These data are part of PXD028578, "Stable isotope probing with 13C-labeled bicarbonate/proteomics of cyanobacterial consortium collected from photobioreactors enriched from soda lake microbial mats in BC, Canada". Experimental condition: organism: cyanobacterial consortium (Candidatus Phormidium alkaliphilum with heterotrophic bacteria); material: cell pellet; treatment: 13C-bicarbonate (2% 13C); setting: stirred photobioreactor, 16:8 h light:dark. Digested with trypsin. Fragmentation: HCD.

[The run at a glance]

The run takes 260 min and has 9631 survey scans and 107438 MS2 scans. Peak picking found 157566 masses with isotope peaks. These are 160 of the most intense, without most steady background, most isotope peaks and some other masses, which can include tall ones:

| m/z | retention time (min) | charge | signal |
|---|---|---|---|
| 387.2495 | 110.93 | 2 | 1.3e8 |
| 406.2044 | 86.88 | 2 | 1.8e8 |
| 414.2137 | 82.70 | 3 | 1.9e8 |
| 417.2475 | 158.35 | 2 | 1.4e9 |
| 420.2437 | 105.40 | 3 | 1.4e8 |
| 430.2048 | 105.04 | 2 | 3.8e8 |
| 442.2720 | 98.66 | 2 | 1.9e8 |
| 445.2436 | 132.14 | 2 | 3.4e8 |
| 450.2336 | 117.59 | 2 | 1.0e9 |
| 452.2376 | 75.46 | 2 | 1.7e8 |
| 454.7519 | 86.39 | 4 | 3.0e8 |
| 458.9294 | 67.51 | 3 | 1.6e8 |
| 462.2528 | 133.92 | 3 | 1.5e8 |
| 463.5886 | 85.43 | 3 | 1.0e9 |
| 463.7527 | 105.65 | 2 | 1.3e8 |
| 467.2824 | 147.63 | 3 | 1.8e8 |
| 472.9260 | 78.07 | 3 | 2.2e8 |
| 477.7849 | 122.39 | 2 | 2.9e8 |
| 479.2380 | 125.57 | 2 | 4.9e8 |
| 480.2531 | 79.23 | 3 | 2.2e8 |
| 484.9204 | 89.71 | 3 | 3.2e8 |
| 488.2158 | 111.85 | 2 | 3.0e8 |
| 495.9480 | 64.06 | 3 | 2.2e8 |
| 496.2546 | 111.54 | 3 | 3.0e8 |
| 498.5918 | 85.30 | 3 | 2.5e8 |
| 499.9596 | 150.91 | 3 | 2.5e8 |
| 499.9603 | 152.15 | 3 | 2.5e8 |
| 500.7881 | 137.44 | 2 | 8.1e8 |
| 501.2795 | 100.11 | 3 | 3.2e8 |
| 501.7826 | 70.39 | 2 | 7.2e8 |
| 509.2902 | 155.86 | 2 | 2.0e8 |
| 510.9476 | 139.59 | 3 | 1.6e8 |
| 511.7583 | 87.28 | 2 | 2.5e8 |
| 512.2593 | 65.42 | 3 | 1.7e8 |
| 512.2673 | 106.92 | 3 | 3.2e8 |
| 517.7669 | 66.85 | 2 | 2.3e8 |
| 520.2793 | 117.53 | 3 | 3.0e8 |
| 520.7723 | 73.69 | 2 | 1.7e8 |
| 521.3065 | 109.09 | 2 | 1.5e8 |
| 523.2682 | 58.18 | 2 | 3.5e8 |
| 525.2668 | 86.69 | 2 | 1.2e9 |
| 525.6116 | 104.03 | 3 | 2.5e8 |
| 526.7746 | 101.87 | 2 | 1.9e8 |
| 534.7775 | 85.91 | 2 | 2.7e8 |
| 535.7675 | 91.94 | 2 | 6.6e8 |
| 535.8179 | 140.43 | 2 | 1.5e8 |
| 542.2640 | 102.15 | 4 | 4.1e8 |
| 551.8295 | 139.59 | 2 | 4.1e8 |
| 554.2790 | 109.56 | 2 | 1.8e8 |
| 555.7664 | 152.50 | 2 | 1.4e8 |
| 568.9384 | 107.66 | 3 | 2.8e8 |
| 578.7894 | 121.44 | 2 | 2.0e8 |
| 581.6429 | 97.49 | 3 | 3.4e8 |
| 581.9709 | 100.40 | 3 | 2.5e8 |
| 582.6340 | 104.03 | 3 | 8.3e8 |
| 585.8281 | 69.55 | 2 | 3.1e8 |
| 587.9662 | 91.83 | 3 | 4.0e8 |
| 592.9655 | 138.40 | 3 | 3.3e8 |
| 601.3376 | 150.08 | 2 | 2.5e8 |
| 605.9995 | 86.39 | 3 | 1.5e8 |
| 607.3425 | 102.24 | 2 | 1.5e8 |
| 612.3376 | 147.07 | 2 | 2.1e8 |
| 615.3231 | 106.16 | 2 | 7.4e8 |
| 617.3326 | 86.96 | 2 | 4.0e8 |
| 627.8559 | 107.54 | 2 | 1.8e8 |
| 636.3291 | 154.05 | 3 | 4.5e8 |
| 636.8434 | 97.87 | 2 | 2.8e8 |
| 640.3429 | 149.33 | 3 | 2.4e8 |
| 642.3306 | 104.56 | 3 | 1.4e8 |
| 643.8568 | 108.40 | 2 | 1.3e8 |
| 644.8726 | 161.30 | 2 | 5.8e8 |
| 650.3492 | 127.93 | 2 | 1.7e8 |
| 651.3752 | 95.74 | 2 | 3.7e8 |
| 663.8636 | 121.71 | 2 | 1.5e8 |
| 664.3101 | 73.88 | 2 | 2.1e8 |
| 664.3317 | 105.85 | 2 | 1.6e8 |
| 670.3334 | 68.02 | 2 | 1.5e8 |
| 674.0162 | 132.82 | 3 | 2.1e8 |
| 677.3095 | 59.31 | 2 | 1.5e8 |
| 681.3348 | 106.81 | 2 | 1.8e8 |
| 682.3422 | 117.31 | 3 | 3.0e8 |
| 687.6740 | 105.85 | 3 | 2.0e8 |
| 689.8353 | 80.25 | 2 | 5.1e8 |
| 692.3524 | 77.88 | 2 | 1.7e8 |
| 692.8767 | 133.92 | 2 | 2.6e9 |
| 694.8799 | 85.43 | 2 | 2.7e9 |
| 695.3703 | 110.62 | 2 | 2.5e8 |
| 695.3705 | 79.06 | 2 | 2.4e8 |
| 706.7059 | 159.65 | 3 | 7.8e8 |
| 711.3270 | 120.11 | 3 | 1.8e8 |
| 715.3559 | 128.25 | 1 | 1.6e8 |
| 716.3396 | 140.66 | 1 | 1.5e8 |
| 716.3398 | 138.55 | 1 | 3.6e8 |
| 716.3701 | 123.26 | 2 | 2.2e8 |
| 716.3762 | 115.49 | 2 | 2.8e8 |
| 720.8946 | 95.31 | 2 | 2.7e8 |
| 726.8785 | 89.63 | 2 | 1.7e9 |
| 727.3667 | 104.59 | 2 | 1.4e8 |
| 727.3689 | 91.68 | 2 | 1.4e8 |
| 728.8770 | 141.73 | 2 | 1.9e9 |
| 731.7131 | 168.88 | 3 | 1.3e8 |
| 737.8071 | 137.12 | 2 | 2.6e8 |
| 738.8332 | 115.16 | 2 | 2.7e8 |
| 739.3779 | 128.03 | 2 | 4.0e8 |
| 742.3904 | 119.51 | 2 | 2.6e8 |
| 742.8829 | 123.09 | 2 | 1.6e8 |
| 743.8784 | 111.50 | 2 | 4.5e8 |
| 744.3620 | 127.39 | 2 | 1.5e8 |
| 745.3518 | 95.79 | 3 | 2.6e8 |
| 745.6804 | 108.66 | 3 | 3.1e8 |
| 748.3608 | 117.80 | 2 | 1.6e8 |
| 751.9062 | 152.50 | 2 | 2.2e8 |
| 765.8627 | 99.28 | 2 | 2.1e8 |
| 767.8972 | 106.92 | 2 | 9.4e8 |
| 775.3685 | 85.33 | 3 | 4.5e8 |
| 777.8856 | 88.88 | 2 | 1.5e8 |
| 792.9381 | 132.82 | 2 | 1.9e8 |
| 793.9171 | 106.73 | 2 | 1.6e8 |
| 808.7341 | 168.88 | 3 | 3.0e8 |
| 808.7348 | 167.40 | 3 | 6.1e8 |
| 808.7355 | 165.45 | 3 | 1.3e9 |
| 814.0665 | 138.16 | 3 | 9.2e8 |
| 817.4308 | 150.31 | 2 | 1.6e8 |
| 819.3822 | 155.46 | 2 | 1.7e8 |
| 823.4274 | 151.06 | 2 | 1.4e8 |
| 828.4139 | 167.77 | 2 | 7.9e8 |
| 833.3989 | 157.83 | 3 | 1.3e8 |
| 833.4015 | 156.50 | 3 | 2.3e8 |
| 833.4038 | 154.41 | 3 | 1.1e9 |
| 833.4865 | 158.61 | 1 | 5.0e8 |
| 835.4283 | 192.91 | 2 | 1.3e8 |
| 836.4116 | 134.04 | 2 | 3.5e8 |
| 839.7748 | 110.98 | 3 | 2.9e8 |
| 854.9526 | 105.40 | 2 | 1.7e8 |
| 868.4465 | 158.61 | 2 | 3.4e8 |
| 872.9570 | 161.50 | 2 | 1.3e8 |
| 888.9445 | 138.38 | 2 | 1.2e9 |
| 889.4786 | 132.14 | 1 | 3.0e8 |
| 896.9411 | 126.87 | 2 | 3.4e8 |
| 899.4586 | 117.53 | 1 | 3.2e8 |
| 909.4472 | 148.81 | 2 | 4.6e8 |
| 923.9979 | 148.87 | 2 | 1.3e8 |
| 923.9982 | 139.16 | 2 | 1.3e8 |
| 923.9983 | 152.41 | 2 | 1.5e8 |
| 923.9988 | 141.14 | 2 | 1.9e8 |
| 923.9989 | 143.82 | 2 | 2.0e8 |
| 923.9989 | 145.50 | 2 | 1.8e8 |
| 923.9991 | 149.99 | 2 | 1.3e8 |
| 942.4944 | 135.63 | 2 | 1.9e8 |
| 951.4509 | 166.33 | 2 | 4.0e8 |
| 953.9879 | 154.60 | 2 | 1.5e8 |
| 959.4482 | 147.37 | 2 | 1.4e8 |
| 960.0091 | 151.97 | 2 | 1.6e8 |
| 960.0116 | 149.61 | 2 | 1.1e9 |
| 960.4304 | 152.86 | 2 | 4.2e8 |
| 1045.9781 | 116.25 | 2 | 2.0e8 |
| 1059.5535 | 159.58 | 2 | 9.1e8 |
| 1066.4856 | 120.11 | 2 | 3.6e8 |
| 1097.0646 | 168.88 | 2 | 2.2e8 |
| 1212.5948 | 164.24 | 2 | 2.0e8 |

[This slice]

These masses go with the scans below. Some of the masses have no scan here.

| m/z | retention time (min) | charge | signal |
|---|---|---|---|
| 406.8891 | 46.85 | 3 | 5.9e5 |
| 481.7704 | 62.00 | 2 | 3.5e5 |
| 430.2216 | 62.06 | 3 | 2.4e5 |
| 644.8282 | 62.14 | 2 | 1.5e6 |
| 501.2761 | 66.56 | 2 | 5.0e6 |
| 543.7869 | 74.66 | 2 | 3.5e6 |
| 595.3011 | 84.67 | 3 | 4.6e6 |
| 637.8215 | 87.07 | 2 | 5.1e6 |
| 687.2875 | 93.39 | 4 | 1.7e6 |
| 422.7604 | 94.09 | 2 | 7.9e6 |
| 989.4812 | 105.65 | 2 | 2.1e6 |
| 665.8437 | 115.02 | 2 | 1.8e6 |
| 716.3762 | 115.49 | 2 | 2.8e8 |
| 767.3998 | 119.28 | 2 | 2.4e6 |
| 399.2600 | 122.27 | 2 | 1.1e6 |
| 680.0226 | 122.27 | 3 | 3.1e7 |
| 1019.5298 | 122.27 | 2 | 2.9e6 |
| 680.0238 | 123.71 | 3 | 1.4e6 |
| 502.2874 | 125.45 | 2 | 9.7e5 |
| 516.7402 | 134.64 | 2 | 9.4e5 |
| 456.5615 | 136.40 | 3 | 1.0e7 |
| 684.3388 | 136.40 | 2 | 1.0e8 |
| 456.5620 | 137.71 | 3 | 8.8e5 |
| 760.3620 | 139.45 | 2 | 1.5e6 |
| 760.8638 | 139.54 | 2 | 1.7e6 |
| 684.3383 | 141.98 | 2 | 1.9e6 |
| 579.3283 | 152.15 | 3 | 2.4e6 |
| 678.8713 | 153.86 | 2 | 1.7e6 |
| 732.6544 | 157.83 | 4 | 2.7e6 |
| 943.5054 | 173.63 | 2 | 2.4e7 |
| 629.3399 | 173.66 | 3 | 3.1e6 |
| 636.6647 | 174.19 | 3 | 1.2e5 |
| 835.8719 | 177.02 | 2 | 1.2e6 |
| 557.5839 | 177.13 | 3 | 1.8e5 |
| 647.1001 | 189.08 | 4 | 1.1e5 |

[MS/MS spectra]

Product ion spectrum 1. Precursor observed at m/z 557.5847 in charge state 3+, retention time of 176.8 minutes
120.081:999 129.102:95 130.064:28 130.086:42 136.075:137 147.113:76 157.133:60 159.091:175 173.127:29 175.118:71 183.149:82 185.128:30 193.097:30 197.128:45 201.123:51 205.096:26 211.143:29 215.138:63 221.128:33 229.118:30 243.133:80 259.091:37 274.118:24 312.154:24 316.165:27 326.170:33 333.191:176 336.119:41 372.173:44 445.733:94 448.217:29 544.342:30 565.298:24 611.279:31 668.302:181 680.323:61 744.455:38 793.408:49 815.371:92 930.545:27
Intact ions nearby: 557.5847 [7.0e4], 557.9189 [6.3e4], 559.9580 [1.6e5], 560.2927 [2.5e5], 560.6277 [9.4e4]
Proposed peptides:
1. LEEYSSFFGYDWK - 99%
Marked peaks: {"imm(F)": 120.08, "y5": 668.30, "y2": 333.19, "imm(W)": 159.09, "imm(Y)": 136.08, "y1-18": 129.10, "y6": 815.37, "b2": 243.13, "y1": 147.11, "a2": 215.14, "b3": 372.17, "y1-17": 130.09, "internal GYD": 336.12, "internal EE": 259.09, "y4": 611.28, "y3": 448.22, "y2-17": 316.17, "internal FG": 205.10}

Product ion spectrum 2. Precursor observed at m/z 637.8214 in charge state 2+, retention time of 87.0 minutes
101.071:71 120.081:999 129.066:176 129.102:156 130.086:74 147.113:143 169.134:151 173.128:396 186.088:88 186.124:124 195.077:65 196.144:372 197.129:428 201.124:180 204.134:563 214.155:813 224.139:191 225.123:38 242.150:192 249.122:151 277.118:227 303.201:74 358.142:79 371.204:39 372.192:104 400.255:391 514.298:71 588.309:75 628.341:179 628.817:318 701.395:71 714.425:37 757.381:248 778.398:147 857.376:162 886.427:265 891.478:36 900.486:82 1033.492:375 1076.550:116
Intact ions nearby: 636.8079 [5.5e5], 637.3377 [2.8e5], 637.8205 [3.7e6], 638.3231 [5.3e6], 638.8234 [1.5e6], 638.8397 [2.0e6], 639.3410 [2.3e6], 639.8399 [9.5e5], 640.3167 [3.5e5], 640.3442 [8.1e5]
Proposed peptides: unidentified

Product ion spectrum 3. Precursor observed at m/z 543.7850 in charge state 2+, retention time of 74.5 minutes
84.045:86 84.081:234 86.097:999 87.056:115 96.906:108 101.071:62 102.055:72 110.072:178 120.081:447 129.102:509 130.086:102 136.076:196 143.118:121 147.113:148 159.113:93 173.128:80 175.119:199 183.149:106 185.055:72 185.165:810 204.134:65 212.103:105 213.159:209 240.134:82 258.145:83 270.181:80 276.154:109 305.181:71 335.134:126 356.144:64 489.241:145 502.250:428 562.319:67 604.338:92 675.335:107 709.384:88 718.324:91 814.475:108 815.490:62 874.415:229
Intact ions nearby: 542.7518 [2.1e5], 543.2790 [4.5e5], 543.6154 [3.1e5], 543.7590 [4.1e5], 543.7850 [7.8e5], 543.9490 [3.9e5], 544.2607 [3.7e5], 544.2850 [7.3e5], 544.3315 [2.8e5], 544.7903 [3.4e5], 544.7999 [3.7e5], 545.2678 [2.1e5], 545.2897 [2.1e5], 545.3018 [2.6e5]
Proposed peptides:
1. LVGVTDPEEK - 99%
Marked peaks: {"imm(L/I)": 86.10, "a2": 185.17, "y1-18": 129.10, "y4": 502.25, "imm(K-17)": 84.08, "y8": 874.42, "b2": 213.16, "y1": 147.11, "y2": 276.15, "y1-17": 130.09, "y6": 718.32, "imm(E-18)": 84.05, "y2-18": 258.15, "b3": 270.18, "imm(E)": 102.06, "internal PEE": 356.14}

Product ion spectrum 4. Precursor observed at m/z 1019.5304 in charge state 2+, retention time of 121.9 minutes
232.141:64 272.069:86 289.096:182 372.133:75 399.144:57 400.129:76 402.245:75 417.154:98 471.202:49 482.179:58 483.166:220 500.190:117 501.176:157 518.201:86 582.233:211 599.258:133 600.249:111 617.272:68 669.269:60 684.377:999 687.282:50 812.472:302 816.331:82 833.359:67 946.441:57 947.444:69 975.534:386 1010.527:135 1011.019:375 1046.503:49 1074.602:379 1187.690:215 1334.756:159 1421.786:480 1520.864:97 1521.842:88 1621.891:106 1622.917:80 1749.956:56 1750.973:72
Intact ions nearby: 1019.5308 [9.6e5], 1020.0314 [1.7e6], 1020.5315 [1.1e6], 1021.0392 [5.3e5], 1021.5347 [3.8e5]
Proposed peptides:
1. QC[Carbamidomethyl]QTVSFIVYKPGQGIGR - 99%
Marked peaks: {"y7": 684.38, "y13": 1421.79, "y9": 975.53, "y10": 1074.60, "precursor-17^2": 1011.02, "y8": 812.47, "y11": 1187.69, "b2": 289.10, "y12": 1334.76, "b4-17": 501.18, "precursor-18^2": 1010.53, "b5-18": 599.26, "b4-18": 500.19, "b5-17": 600.25, "y15": 1621.89, "b3": 417.15, "y14": 1520.86, "b4": 518.20, "b2-17": 272.07, "b3-17": 400.13, "y4": 402.25, "y16 13C": 1750.97, "b5": 617.27, "b7-18": 833.36, "y2": 232.14, "b3-18": 399.14, "b8-18": 946.44, "y16": 1749.96, "b6-17": 687.28, "b9-17": 1046.50}

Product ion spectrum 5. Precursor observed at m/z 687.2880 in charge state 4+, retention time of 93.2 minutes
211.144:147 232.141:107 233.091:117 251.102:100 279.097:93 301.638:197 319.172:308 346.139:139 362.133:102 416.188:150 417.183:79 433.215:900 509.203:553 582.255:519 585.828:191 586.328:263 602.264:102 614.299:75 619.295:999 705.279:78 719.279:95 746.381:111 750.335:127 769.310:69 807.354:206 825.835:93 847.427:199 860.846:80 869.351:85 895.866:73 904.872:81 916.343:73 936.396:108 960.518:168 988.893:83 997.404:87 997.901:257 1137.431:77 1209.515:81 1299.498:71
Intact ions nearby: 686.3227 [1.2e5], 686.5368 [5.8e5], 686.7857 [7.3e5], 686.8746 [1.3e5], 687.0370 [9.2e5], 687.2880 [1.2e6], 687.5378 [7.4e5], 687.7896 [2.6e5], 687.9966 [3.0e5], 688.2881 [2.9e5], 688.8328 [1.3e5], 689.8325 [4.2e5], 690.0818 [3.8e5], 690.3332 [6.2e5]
Proposed peptides:
1. YDQNEHEGYYHVDSAEGMWNSGR at M+2 - 99%
Marked peaks: {"y5": 619.30, "y4": 433.22, "y3": 319.17, "b17^2": 997.90, "y7": 807.35, "y5-17^2": 301.64, "y4-17": 416.19, "y6": 750.34, "y8": 936.40, "y2": 232.14, "y5-17": 602.26, "a2": 251.10, "b2": 279.10, "b13^2": 825.84, "b14^2": 869.35, "b17-18^2": 988.89, "b15^2": 904.87, "y11": 1209.52, "b14-17^2": 860.85, "b15-18^2": 895.87, "b7": 916.34, "b10": 1299.50}

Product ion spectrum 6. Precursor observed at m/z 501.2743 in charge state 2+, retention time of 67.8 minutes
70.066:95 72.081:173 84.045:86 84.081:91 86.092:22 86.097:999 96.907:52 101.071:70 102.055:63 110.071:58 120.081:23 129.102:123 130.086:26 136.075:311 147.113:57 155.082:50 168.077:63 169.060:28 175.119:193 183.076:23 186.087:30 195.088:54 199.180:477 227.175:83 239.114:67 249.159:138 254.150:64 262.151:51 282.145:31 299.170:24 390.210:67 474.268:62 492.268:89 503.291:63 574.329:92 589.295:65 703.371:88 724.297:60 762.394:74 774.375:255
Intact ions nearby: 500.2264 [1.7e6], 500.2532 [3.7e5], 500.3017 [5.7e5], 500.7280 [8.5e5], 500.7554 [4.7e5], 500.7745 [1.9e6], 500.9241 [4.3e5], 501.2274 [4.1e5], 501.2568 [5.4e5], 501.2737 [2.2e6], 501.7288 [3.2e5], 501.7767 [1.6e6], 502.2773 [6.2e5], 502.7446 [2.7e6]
Proposed peptides:
1. QGIEALQSR - 99%
Marked peaks: {"imm(L/I)": 86.10, "y1": 175.12, "y5": 574.33, "precursor-18^2": 492.27, "y6": 703.37, "imm(E-18)": 84.05, "a1": 101.07, "y3": 390.21, "imm(E)": 102.06, "b2-18": 168.08, "y4": 503.29, "y2": 262.15, "b3-17": 282.15, "b2": 186.09, "b2-17": 169.06, "b3": 299.17}

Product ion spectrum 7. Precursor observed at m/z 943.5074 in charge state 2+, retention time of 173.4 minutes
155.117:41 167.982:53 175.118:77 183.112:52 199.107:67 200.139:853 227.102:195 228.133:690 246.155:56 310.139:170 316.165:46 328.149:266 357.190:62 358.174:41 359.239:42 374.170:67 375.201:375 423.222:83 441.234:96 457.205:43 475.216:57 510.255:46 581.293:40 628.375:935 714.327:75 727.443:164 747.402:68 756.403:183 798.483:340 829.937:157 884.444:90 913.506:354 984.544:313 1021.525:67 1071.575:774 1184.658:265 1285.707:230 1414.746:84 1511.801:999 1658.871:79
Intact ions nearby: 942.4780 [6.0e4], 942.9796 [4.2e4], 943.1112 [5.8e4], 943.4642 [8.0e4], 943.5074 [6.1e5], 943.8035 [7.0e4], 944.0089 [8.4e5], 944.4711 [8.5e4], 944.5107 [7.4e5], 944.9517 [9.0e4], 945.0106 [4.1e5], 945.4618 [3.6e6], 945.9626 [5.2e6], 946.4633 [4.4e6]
Proposed peptides:
1. NIFPETLSADAVPATIAR - 99%
Marked peaks: {"y15": 1511.80, "y6": 628.38, "a2": 200.14, "y11": 1071.58, "b2": 228.13, "b3": 375.20, "y9": 913.51, "y8": 798.48, "y10": 984.54, "internal PET": 328.15, "y12": 1184.66, "y13": 1285.71, "internal PE": 227.10, "y15^2": 756.40, "internal PET-18": 310.14, "y7": 727.44, "y16^2": 829.94, "internal PETL": 441.23, "b8-18": 884.44, "y14": 1414.75, "y16": 1658.87, "y1": 175.12, "y15-18^2": 747.40, "internal PE-28": 199.11, "internal FPE": 374.17, "b3-18": 357.19, "internal FPET": 475.22, "y2": 246.16, "y3": 359.24, "b3-17": 358.17}

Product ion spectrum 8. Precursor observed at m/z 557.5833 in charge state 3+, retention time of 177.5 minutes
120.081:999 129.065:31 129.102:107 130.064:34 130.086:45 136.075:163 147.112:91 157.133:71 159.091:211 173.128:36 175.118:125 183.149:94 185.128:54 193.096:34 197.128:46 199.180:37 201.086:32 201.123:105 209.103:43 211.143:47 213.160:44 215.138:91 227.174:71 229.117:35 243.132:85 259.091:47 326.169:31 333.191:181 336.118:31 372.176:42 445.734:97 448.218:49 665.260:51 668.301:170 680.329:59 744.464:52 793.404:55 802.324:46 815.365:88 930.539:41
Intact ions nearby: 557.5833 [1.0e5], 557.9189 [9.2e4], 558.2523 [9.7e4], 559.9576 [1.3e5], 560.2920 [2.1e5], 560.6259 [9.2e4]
The same precursor as scan 1. Recurring here: that scan's b2, b3, y1, y2, y3, y5 and y6.
Proposed peptides:
1. LEEYSSFFGYDWK - 99%
Marked peaks: {"imm(F)": 120.08, "imm(W)": 159.09, "y2": 333.19, "y5": 668.30, "imm(Y)": 136.08, "y1-18": 129.10, "y1": 147.11, "a2": 215.14, "y6": 815.37, "b2": 243.13, "y3": 448.22, "internal EE": 259.09, "y1-17": 130.09, "b3": 372.18, "internal GYD": 336.12}

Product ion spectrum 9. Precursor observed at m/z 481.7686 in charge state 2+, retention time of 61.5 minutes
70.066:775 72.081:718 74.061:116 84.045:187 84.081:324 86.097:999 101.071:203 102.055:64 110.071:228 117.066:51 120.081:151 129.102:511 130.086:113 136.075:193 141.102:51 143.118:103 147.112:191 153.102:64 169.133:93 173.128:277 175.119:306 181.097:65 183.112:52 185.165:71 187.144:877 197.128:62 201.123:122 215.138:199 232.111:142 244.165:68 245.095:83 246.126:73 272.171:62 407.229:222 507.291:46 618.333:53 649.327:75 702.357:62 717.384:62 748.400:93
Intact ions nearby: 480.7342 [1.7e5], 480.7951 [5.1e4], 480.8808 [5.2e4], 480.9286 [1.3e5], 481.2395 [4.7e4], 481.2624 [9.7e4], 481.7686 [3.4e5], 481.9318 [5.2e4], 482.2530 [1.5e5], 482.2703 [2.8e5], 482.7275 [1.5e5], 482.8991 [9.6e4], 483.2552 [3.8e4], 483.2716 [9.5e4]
Proposed peptides:
1. TLVNQPYK - 99%
Marked peaks: {"imm(L/I)": 86.10, "a2": 187.14, "imm(P)": 70.07, "imm(V)": 72.08, "y1-18": 129.10, "imm(K-17)": 84.08, "y3": 407.23, "imm(Q)": 101.07, "b2": 215.14, "imm(Y)": 136.08, "y1": 147.11, "imm(Q-17)": 84.05, "a1": 74.06, "y1-17": 130.09, "y6": 748.40, "y5": 649.33, "b2-18": 197.13}

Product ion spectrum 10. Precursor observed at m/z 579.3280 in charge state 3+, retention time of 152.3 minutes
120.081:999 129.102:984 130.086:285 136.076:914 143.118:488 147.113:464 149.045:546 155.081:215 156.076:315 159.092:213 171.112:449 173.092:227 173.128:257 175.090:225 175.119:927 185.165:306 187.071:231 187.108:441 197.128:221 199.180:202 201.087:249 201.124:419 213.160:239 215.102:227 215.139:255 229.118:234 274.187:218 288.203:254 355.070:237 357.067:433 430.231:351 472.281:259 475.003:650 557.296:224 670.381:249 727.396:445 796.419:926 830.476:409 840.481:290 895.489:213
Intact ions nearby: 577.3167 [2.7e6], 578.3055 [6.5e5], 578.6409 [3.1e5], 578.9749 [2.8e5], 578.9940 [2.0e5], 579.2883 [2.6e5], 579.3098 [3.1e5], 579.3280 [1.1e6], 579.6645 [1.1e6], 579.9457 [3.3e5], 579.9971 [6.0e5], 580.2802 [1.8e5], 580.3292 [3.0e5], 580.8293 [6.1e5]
Proposed peptides:
1. GLKELGELVGSYQTLK at M+1 - 90%
Marked peaks: {"y1-18": 129.10, "y7": 796.42, "imm(Y)": 136.08, "a2": 143.12, "y1": 147.11, "b2": 171.11, "b7": 727.40, "y15-18^2": 830.48, "b8": 840.48, "y1-17": 130.09, "y4-17": 472.28, "y8": 895.49}

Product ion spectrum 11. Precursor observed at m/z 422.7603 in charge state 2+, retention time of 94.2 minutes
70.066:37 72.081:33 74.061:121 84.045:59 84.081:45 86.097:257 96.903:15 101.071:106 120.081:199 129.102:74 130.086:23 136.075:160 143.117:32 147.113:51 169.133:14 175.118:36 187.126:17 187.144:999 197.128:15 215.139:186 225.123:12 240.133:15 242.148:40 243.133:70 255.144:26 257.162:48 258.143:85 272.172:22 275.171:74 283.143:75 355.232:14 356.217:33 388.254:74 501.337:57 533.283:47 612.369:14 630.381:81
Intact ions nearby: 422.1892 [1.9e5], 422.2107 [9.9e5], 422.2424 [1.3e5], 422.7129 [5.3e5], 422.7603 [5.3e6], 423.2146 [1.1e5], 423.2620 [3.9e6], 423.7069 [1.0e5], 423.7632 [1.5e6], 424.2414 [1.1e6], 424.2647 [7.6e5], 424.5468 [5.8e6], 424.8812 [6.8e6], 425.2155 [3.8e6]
Proposed peptides:
1. TLELLQK - 80%
2. TLEILQK - 20%
Mass alone cannot separate the I and L versions.
Marked peaks (first sequence): {"a2": 187.14, "imm(L/I)": 86.10, "b2": 215.14, "a1": 74.06, "imm(Q)": 101.07, "y2-17": 258.14, "y5": 630.38, "y3": 388.25, "y1-18": 129.10, "y2": 275.17, "internal LE": 243.13, "imm(E-18)": 84.05, "y4": 501.34, "y1": 147.11, "y2-18": 257.16, "imm(K-17)": 84.08, "internal LQ": 242.15, "internal LEL": 356.22, "y1-17": 130.09, "b2-18": 197.13, "y5-18": 612.37, "internal LLQ": 355.23, "internal LE-18": 225.12}

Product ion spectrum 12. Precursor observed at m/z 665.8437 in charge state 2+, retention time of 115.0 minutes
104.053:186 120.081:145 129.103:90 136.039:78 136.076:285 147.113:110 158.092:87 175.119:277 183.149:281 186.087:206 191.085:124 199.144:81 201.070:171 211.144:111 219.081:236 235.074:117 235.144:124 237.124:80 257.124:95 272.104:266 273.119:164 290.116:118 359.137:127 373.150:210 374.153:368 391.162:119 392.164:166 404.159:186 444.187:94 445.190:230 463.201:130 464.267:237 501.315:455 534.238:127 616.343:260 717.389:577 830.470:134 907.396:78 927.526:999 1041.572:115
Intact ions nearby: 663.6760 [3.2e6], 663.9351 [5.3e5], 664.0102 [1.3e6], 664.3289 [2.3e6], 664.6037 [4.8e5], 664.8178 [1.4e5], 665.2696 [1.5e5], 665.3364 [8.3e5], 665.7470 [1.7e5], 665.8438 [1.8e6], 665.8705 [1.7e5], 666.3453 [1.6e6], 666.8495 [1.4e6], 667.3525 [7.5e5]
Proposed peptides:
1. MSANPITN[Deamidated]GGLVR - 99%
Marked peaks: {"y9": 927.53, "y7": 717.39, "y5": 501.32, "internal PI-28": 183.15, "y1": 175.12, "b3-18": 272.10, "y6": 616.34, "y9^2": 464.27, "b2": 219.08, "internal AN": 186.09, "imm(M)": 104.05, "b4": 404.16, "b2-18": 201.07, "internal SAN": 273.12, "y8": 830.47, "a2": 191.09, "b3": 290.12, "y10": 1041.57, "internal PI": 211.14, "y1-17": 158.09}

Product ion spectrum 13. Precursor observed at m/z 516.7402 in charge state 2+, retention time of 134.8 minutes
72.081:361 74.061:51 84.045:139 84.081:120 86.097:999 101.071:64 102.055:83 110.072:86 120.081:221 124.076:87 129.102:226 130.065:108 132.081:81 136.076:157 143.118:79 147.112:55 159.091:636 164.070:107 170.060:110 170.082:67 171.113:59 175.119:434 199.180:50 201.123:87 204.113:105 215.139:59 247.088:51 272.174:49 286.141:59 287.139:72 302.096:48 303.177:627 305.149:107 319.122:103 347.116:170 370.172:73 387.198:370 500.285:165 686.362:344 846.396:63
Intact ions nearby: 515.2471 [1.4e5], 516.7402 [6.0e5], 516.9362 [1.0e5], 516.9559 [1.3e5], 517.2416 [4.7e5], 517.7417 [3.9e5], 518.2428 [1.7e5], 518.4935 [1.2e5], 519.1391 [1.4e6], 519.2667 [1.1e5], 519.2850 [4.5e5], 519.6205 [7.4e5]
Proposed peptides:
1. WC[Carbamidomethyl]WIPDR - 99%
Marked peaks: {"imm(L/I)": 86.10, "imm(W)": 159.09, "y1": 175.12, "y3": 387.20, "y5": 686.36, "b2": 347.12, "y4": 500.29, "a2": 319.12, "y3-17": 370.17, "y6": 846.40}

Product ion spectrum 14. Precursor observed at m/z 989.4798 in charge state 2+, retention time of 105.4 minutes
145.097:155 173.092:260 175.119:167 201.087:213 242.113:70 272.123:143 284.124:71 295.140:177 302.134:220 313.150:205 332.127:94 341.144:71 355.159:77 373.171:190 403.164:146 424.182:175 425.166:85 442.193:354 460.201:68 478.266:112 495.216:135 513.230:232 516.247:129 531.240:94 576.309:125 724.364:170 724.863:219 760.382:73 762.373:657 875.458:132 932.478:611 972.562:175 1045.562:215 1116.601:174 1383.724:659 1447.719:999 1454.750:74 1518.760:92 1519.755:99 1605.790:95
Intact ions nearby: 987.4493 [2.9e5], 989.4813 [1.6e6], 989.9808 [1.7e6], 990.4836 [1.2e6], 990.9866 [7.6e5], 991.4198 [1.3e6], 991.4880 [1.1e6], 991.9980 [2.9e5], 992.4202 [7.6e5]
Proposed peptides:
1. Q[Deamidated]GEASAPSMALGIGENSTVR at M+2 - 70%
2. QGEASAPSMALGIGENSTVR at M+3 - 20%
Deamidation and a 13C precursor both add about 1 Da.
Marked peaks (first sequence): {"y7": 762.37, "y9": 932.48, "y10": 1045.56, "y11": 1116.60, "y1": 175.12, "y8": 875.46, "y5": 576.31}

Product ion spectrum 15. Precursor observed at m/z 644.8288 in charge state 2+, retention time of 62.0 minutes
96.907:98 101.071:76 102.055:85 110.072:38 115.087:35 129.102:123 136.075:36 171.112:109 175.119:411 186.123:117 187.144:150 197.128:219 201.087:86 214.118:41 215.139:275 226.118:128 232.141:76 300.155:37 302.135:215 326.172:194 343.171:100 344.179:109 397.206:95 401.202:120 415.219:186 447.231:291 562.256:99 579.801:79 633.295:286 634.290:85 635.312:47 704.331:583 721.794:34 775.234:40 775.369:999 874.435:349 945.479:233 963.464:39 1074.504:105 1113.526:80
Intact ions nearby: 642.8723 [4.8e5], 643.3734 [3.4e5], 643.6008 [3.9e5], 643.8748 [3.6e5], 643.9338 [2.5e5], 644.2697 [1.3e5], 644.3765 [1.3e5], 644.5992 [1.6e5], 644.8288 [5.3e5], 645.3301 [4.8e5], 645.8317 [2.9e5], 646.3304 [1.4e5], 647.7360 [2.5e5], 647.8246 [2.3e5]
Proposed peptides:
1. LTEAVAAADSQGR - 99%
Marked peaks: {"y8": 775.37, "y7": 704.33, "y1": 175.12, "y9": 874.44, "y4": 447.23, "y6": 633.30, "b2": 215.14, "y10": 945.48, "b2-18": 197.13, "internal TEA": 302.14, "b3-18": 326.17, "b4": 415.22, "a2": 187.14, "internal TEAV": 401.20, "internal AV": 171.11, "b3": 344.18, "y3-17": 343.17, "y5": 562.26, "b4-18": 397.21, "internal EA": 201.09, "imm(E)": 102.06, "imm(Q)": 101.07, "y2": 232.14, "internal AAA": 214.12, "internal EAV": 300.16}

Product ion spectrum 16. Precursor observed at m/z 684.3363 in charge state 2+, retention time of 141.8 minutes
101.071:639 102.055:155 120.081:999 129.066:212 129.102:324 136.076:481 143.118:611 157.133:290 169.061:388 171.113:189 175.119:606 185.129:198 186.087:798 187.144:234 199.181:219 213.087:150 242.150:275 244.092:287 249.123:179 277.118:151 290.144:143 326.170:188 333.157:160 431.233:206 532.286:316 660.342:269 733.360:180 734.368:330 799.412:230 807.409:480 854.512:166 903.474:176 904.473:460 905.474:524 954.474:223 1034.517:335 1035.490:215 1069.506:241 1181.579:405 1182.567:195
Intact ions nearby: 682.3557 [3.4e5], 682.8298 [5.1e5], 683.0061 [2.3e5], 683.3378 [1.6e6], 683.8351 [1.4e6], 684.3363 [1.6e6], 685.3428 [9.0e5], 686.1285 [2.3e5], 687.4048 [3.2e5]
Proposed peptides:
1. GIQDFFQTGAQR - 75%
Marked peaks: {"imm(F)": 120.08, "imm(Q)": 101.07, "a2": 143.12, "y1": 175.12, "y7": 807.41, "y5": 532.29, "y6": 660.34, "y9": 1069.51, "y8": 954.47, "y4": 431.23, "b2": 171.11}

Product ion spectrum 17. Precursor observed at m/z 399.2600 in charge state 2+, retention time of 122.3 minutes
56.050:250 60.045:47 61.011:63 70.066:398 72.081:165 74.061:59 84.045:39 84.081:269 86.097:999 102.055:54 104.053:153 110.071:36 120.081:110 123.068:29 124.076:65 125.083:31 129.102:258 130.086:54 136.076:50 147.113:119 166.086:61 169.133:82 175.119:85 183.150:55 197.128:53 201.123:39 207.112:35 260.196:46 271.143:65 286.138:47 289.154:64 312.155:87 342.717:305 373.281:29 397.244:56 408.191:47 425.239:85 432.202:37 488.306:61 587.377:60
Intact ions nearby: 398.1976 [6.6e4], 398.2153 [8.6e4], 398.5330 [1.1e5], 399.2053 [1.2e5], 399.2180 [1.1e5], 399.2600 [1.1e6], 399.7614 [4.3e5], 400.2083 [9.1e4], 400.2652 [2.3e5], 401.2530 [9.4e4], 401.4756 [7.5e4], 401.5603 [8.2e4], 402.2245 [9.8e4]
Proposed peptides:
1. LPVDILK - 99%
Marked peaks: {"imm(L/I)": 86.10, "imm(P)": 70.07, "y6^2": 342.72, "imm(K-17)": 84.08, "y1-18": 129.10, "imm(V)": 72.08, "y1": 147.11, "internal PVD": 312.16, "b4": 425.24, "internal PV-28": 169.13, "y4": 488.31, "y5": 587.38, "a4": 397.24, "a2": 183.15, "y1-17": 130.09, "internal PV": 197.13, "y2": 260.20, "y3": 373.28}

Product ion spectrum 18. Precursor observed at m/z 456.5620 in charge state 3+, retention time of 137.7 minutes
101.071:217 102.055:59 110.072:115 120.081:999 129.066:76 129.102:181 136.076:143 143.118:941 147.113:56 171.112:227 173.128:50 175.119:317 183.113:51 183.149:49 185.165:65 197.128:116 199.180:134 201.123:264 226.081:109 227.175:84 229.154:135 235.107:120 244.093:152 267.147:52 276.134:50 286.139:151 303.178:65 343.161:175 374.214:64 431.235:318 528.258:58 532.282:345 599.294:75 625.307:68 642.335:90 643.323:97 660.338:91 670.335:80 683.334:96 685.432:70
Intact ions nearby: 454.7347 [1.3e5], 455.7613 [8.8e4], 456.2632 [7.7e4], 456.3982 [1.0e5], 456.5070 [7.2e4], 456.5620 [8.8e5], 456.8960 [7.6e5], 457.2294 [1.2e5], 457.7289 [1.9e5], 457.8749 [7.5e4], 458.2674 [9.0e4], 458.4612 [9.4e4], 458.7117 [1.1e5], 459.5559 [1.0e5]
Proposed peptides:
1. GIQDFFQTGAQR - 75%
Marked peaks: {"imm(F)": 120.08, "a2": 143.12, "y5": 532.28, "y4": 431.24, "y1": 175.12, "b2": 171.11, "imm(Q)": 101.07, "internal QD": 244.09, "y6": 660.34, "y6-18": 642.34, "internal GA": 129.07, "y2": 303.18, "y3": 374.21, "internal FQ": 276.13}

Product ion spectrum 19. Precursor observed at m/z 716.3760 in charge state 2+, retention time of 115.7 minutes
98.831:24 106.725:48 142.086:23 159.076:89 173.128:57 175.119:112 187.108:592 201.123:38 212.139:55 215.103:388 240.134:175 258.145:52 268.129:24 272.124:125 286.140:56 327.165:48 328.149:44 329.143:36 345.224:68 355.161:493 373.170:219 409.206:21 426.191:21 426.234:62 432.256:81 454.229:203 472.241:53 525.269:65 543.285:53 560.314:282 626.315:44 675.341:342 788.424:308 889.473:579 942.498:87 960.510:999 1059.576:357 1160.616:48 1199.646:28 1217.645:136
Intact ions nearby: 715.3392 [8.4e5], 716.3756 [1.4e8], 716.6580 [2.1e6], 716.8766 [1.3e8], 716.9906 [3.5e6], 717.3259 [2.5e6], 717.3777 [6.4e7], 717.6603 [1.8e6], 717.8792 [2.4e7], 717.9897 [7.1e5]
Proposed peptides: unidentified

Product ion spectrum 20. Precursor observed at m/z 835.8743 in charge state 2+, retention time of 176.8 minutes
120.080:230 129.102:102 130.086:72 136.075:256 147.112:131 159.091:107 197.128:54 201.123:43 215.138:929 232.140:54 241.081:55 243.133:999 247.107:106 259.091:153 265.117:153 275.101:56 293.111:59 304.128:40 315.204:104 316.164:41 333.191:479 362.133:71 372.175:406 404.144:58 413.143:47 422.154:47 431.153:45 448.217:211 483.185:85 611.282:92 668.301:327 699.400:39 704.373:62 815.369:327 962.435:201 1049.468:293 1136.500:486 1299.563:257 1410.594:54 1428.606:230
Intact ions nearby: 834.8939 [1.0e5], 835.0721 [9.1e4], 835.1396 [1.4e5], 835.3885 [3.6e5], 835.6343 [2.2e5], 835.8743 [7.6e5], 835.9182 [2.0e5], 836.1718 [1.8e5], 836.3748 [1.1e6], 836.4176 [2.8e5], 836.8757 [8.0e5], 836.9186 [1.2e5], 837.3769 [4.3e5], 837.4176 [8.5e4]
The same neutral mass as scan 1, at another charge and at about the same time. The peaks in common include scan 1's b2, b3, y1, y2, y3, y4, y5 and y6.
Proposed peptides:
1. LEEYSSFFGYDWK - 99%
Marked peaks: {"b2": 243.13, "a2": 215.14, "y9": 1136.50, "y2": 333.19, "b3": 372.18, "y6": 815.37, "y5": 668.30, "y8": 1049.47, "y10": 1299.56, "imm(Y)": 136.08, "y11": 1428.61, "imm(F)": 120.08, "y3": 448.22, "y7": 962.44, "internal EE": 259.09, "internal EY-28": 265.12, "y1": 147.11, "imm(W)": 159.09, "y1-18": 129.10, "y4": 611.28, "internal FGYD": 483.19, "y1-17": 130.09, "internal EY": 293.11, "internal EEY-18": 404.14, "internal EY-18": 275.10, "internal EE-18": 241.08, "y11-18": 1410.59, "internal EEY": 422.15, "y2-17": 316.16}

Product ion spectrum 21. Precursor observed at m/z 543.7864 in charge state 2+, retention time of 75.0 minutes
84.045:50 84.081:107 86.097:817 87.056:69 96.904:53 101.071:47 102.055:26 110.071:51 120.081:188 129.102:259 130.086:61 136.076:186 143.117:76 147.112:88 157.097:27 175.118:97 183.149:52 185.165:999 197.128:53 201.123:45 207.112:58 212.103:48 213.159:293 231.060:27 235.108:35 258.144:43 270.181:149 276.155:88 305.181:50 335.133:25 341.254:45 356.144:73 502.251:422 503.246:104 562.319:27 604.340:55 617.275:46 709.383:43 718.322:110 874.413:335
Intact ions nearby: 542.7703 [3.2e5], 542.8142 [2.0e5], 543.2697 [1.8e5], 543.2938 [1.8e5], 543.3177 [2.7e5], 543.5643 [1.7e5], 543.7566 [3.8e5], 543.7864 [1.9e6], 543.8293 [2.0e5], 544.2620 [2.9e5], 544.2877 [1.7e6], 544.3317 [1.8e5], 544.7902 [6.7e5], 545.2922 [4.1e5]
Same precursor as scan 3. Recurring here: scan 3's b2, b3, y1, y2, y4, y6 and y8.
Proposed peptides:
1. LVGVTDPEEK - 99%
Marked peaks: {"a2": 185.17, "imm(L/I)": 86.10, "y4": 502.25, "y8": 874.41, "b2": 213.16, "y1-18": 129.10, "b3": 270.18, "y6": 718.32, "imm(K-17)": 84.08, "y1": 147.11, "y2": 276.16, "internal PEE": 356.14, "y1-17": 130.09, "imm(E-18)": 84.05, "y5": 617.28, "internal VT": 201.12, "y2-18": 258.14, "internal VG": 157.10, "imm(E)": 102.06}

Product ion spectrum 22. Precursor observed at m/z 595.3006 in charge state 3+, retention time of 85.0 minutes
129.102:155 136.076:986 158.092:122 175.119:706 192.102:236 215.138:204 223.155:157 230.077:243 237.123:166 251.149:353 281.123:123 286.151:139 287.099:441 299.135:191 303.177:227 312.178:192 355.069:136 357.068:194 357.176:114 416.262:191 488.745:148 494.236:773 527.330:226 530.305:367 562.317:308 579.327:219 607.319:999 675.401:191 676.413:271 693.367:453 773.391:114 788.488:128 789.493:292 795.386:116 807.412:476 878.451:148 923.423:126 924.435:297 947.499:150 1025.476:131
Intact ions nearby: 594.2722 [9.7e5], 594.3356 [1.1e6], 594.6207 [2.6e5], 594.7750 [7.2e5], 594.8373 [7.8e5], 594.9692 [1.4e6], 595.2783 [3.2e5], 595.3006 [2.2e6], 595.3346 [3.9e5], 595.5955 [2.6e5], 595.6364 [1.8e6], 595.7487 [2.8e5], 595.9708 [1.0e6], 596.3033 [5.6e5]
Proposed peptides:
1. HLNELPSNANYNIQR at M+1 - 99%
Marked peaks: {"b5": 607.32, "imm(Y)": 136.08, "b4": 494.24, "y1": 175.12, "y6": 807.41, "y5": 693.37, "y4": 530.31, "b2": 251.15, "y2": 303.18, "a5": 579.33, "internal PSN": 299.14, "y3": 416.26, "a2": 223.16, "b9^2": 488.75, "y7": 878.45, "y2-17": 286.15, "internal PSN-18": 281.12, "y1-17": 158.09, "internal LNE": 357.18, "b7-18": 773.39}

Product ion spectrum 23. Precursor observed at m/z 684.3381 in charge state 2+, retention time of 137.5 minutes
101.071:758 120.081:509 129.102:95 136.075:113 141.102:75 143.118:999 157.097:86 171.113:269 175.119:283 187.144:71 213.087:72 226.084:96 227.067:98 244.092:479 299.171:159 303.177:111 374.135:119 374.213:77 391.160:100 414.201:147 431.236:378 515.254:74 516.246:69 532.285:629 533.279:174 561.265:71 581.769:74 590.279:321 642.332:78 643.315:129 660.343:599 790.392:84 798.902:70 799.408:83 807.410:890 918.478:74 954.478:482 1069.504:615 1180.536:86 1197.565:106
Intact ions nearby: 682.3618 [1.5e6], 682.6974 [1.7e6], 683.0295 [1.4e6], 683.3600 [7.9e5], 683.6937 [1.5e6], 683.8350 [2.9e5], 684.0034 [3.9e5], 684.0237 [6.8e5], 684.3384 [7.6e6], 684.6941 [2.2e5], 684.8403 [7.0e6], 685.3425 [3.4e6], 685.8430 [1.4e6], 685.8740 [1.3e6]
Proposed peptides:
1. GIQDFFQTGAQR - 75%
Marked peaks: {"a2": 143.12, "y7": 807.41, "imm(Q)": 101.07, "y5": 532.29, "y9": 1069.50, "y6": 660.34, "imm(F)": 120.08, "y8": 954.48, "internal QD": 244.09, "y4": 431.24, "y10-18^2": 590.28, "y1": 175.12, "b2": 171.11, "b3": 299.17, "b4": 414.20, "y6-17": 643.32, "y2": 303.18, "y10": 1197.57, "internal QDF": 391.16, "y10-17": 1180.54, "y6-18": 642.33, "y3": 374.21, "y5-17": 515.25, "b5": 561.27}

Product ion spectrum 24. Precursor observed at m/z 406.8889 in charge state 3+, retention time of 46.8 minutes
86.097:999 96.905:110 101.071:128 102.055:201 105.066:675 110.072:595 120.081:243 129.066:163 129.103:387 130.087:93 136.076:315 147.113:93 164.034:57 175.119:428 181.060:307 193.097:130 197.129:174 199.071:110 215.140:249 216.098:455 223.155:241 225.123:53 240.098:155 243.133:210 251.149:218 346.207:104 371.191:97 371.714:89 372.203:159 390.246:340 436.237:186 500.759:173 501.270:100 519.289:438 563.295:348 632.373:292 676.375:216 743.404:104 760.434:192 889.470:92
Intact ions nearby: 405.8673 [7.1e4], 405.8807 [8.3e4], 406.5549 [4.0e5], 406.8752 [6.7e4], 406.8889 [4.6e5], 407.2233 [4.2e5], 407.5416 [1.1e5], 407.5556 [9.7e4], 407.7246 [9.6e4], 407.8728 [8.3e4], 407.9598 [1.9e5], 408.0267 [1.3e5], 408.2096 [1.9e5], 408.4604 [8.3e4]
Proposed peptides:
1. SQIEQIESKR at M+1 - 99%
Marked peaks: {"imm(L/I)": 86.10, "b2": 216.10, "y4": 519.29, "y1": 175.12, "y3": 390.25, "y5": 632.37, "internal IE-28": 215.14, "internal IE": 243.13, "imm(E)": 102.06, "y6": 760.43, "y7-18^2": 436.24, "y6-17^2": 372.20, "imm(Q)": 101.07, "b2-17": 199.07, "y6-17": 743.40, "internal QIE": 371.19, "y7": 889.47, "y6-18^2": 371.71, "internal IE-18": 225.12}

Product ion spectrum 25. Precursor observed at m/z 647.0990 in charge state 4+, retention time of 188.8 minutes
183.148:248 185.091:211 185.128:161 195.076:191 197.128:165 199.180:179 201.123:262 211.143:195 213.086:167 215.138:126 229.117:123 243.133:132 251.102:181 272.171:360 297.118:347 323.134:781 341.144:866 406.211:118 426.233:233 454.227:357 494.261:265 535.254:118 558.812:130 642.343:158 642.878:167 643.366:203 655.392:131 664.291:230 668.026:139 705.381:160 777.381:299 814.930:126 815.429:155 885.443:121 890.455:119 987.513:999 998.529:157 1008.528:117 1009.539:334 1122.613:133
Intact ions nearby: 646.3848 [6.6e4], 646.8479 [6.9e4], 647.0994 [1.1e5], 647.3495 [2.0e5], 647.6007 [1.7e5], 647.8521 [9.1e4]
Proposed peptides: no peptide assigned

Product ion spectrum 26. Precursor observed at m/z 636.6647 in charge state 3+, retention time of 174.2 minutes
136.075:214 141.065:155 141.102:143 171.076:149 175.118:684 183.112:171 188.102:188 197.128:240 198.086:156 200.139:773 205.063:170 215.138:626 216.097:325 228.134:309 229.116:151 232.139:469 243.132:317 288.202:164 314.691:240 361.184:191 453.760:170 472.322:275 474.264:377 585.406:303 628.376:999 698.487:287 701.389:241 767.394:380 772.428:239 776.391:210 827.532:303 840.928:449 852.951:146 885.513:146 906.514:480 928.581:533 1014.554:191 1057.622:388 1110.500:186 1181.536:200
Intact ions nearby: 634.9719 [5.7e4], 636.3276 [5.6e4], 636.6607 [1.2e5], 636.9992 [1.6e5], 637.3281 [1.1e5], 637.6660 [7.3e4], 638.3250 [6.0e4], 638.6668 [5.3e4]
Proposed peptides:
1. NIFPETLSADAVPATIAR with a sodium ion in place of a proton (+21.982 Da) (unlocalised) - 40%
Marked peaks: {"y6": 628.38, "a2": 200.14, "y1": 175.12, "y16^2": 840.93, "y15^2": 767.39, "b2": 228.13, "y6^2": 314.69, "b11": 1181.54, "b10": 1110.50}

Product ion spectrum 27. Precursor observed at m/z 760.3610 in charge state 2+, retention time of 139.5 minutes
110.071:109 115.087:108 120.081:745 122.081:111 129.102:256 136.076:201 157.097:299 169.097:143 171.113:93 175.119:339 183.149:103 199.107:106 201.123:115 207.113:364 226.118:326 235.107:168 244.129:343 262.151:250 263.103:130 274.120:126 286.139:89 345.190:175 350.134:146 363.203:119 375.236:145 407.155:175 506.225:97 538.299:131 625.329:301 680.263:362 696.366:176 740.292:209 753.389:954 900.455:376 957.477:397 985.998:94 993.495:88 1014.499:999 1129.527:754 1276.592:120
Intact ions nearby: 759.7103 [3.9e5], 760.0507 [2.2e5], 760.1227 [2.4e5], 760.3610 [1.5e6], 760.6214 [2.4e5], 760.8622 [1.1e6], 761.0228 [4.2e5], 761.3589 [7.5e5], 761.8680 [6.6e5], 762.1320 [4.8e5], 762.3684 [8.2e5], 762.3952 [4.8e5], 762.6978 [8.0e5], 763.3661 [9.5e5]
Proposed peptides:
1. VGSFDGGFGASYLSR - 99%
Marked peaks: {"y10": 1014.50, "y7": 753.39, "y11": 1129.53, "imm(F)": 120.08, "y9": 957.48, "y8": 900.46, "internal SF-28": 207.11, "b3": 244.13, "y1": 175.12, "b3-18": 226.12, "y5": 625.33, "b2": 157.10, "a2": 129.10, "y2": 262.15, "imm(Y)": 136.08, "y6": 696.37, "internal GSFD": 407.16, "internal SF": 235.11, "internal SFD": 350.13, "y3": 375.24, "y4": 538.30, "internal FD": 263.10, "y12": 1276.59, "internal LS": 201.12, "b5": 506.23}

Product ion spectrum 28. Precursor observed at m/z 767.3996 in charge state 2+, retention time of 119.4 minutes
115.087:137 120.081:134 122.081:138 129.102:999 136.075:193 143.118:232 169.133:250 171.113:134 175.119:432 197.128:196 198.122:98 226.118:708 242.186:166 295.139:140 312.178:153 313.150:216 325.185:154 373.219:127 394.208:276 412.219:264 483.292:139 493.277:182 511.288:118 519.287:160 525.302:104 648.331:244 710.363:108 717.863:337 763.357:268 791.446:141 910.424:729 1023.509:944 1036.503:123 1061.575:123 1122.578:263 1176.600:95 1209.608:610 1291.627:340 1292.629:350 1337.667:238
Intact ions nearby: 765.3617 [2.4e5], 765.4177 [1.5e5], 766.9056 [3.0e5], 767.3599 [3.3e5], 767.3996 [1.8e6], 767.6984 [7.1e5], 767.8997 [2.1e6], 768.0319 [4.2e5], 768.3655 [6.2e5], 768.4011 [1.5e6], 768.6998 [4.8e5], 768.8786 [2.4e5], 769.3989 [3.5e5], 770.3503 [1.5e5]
Proposed peptides:
1. VPQSVIFDESGTVR - 99%
Marked peaks: {"y9": 1023.51, "y8": 910.42, "internal PQ": 226.12, "y11": 1209.61, "y1": 175.12, "y13^2": 717.86, "b4-18": 394.21, "y7": 763.36, "b4": 412.22, "y10": 1122.58, "a2": 169.13, "y6": 648.33, "y12": 1337.67, "internal PQS": 313.15, "b2": 197.13, "b5-18": 493.28, "y5": 519.29, "b3": 325.19, "internal PQS-18": 295.14, "a5": 483.29, "imm(F)": 120.08, "b5": 511.29, "internal PQSVI": 525.30, "internal PQ-28": 198.12}

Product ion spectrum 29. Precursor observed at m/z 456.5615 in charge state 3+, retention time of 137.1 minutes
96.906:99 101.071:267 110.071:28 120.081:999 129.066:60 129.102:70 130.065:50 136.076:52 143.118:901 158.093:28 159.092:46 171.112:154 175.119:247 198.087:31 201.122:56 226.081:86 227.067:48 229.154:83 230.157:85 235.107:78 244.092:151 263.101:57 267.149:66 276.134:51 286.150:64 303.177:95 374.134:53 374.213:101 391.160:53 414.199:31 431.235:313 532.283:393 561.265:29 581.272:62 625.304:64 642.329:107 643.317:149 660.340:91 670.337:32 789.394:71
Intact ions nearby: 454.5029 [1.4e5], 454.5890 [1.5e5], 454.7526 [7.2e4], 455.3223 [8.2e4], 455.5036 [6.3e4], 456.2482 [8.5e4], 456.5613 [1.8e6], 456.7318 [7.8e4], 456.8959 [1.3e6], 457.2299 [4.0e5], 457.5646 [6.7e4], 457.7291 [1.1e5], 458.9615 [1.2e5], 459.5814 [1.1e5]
Proposed peptides:
1. GIQDFFQTGAQR - 75%
Marked peaks: {"imm(F)": 120.08, "a2": 143.12, "y5": 532.28, "y4": 431.24, "imm(Q)": 101.07, "y1": 175.12, "b2": 171.11, "internal QD": 244.09, "y6-17": 643.32, "y6-18": 642.33, "y3": 374.21, "y2": 303.18, "y6": 660.34, "internal DF-28": 235.11, "y7-18": 789.39, "y2-17": 286.15, "internal GA": 129.07, "internal DF": 263.10, "internal QDF": 391.16, "internal FQ": 276.13, "b4": 414.20, "b5": 561.27, "y1-17": 158.09}

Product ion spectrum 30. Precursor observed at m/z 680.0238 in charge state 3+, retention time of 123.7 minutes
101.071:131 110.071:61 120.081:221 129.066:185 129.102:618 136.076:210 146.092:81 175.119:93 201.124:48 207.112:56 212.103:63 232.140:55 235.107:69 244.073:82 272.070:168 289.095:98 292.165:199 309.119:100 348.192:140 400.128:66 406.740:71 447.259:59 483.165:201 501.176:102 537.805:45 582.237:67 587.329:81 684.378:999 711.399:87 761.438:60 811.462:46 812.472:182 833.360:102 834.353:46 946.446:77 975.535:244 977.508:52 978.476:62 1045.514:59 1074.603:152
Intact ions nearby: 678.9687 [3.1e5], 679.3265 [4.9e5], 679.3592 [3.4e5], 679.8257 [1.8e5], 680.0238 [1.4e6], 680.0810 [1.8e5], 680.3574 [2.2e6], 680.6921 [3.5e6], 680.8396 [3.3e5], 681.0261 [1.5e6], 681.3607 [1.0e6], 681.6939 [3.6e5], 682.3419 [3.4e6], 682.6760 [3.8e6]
The same neutral mass as scan 4, in a different charge state, but 2 min later. Shared peaks include that scan's b2, y2, y7, y8, y9 and y10.
Proposed peptides:
1. QC[Carbamidomethyl]QTVSFIVYKPGQGIGR - 99%
Marked peaks: {"y7": 684.38, "y9": 975.54, "imm(F)": 120.08, "imm(Y)": 136.08, "internal YK": 292.17, "y8": 812.47, "b2-17": 272.07, "y10": 1074.60, "internal SFI": 348.19, "a1": 101.07, "b4-17": 501.18, "b7-18": 833.36, "b2": 289.10, "y1": 175.12, "y13^2": 711.40, "y6": 587.33, "b8-18": 946.45, "y8^2": 406.74, "internal SF": 235.11, "b3-17": 400.13, "internal VSFI": 447.26, "b9-18": 1045.51, "internal SF-28": 207.11, "y2": 232.14, "internal TV": 201.12, "y15^2": 811.46, "y10^2": 537.81}

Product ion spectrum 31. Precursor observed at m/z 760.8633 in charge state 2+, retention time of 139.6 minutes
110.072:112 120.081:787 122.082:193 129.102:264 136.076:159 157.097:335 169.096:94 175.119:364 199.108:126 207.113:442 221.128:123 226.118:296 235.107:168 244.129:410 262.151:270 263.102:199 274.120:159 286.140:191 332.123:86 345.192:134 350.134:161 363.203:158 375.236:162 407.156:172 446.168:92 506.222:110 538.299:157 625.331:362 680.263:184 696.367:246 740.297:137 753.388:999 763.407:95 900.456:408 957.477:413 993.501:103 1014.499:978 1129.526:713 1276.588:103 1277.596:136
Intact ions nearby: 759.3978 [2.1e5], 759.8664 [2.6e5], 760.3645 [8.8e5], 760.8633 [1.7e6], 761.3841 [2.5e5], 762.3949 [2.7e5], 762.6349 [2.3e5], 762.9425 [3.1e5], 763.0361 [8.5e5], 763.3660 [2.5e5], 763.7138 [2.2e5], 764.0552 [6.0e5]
Proposed peptides:
1. VGSFDGGFGASYLSR at M+1 - 99%
Marked peaks: {"y7": 753.39, "y10": 1014.50, "imm(F)": 120.08, "y11": 1129.53, "internal SF-28": 207.11, "y9": 957.48, "b3": 244.13, "y8": 900.46, "y1": 175.12, "y5": 625.33, "b2": 157.10, "b3-18": 226.12, "y2": 262.15, "a2": 129.10, "y6": 696.37, "internal FD": 263.10, "internal GSFD": 407.16, "internal SF": 235.11, "y3": 375.24, "internal SFD": 350.13, "imm(Y)": 136.08, "y4": 538.30, "y12 13C": 1277.60, "b5": 506.22, "y12": 1276.59, "internal SFD-18": 332.12}

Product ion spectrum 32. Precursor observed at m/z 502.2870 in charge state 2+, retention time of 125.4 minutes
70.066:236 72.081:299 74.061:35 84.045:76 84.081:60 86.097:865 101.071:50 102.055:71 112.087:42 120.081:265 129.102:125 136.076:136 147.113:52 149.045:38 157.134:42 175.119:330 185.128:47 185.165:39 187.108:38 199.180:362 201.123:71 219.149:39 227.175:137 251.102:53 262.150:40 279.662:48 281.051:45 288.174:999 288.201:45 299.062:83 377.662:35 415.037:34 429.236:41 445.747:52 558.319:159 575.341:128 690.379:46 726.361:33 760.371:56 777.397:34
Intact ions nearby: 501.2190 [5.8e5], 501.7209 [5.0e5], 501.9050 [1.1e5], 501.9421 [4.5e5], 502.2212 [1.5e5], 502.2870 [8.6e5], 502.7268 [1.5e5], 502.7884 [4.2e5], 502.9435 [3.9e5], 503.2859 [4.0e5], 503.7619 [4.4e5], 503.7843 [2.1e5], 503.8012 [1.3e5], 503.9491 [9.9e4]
Proposed peptides:
1. LLSDPFRR - 98%
Marked peaks: {"y4^2": 288.17, "imm(L/I)": 86.10, "a2": 199.18, "y1": 175.12, "imm(F)": 120.08, "imm(P)": 70.07, "y4-17": 558.32, "b2": 227.18, "y4": 575.34, "internal LS": 201.12, "y6-17": 760.37, "y7^2": 445.75, "y4-17^2": 279.66, "imm(R-17)": 112.09, "b4": 429.24, "y6": 777.40}

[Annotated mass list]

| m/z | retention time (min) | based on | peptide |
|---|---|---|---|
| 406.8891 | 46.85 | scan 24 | SQIEQIESKR at M+1 |
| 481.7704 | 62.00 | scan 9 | TLVNQPYK |
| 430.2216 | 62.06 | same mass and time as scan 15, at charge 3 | LTEAVAAADSQGR |
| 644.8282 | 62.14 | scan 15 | LTEAVAAADSQGR |
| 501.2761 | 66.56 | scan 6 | QGIEALQSR |
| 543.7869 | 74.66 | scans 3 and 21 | LVGVTDPEEK |
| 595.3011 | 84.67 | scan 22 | HLNELPSNANYNIQR at M+1 |
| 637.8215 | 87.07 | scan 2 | unlabelled |
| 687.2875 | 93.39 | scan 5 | YDQNEHEGYYHVDSAEGMWNSGR at M+2 |
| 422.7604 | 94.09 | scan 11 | TLELLQK (I or L uncertain) |
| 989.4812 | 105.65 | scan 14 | Q[Deamidated]GEASAPSMALGIGENSTVR at M+2 (uncertain) |
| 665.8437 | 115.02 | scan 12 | MSANPITN[Deamidated]GGLVR |
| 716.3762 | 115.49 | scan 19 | unlabelled |
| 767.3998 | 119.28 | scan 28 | VPQSVIFDESGTVR |
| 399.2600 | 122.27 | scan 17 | LPVDILK |
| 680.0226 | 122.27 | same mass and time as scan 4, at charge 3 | QC[Carbamidomethyl]QTVSFIVYKPGQGIGR |
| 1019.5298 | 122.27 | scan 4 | QC[Carbamidomethyl]QTVSFIVYKPGQGIGR |
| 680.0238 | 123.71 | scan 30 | QC[Carbamidomethyl]QTVSFIVYKPGQGIGR |
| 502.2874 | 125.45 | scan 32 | LLSDPFRR |
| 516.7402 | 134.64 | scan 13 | WC[Carbamidomethyl]WIPDR |
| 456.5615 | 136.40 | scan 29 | GIQDFFQTGAQR (uncertain) |
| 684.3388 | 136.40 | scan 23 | GIQDFFQTGAQR (uncertain) |
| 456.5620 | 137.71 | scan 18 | GIQDFFQTGAQR (uncertain) |
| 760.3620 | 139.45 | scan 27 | VGSFDGGFGASYLSR |
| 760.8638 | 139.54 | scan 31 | VGSFDGGFGASYLSR at M+1 |
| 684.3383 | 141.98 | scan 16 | GIQDFFQTGAQR (uncertain) |
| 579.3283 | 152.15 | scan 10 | GLKELGELVGSYQTLK at M+1 |
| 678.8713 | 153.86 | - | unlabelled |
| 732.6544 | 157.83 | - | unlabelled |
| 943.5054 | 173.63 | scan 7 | NIFPETLSADAVPATIAR |
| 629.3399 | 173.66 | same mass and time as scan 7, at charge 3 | NIFPETLSADAVPATIAR |
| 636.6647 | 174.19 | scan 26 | NIFPETLSADAVPATIAR with a sodium ion in place of a proton (+21.982 Da) (unlocalised) (only a guess) |
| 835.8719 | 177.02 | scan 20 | LEEYSSFFGYDWK |
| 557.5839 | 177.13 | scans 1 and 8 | LEEYSSFFGYDWK |
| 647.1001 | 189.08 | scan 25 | unlabelled |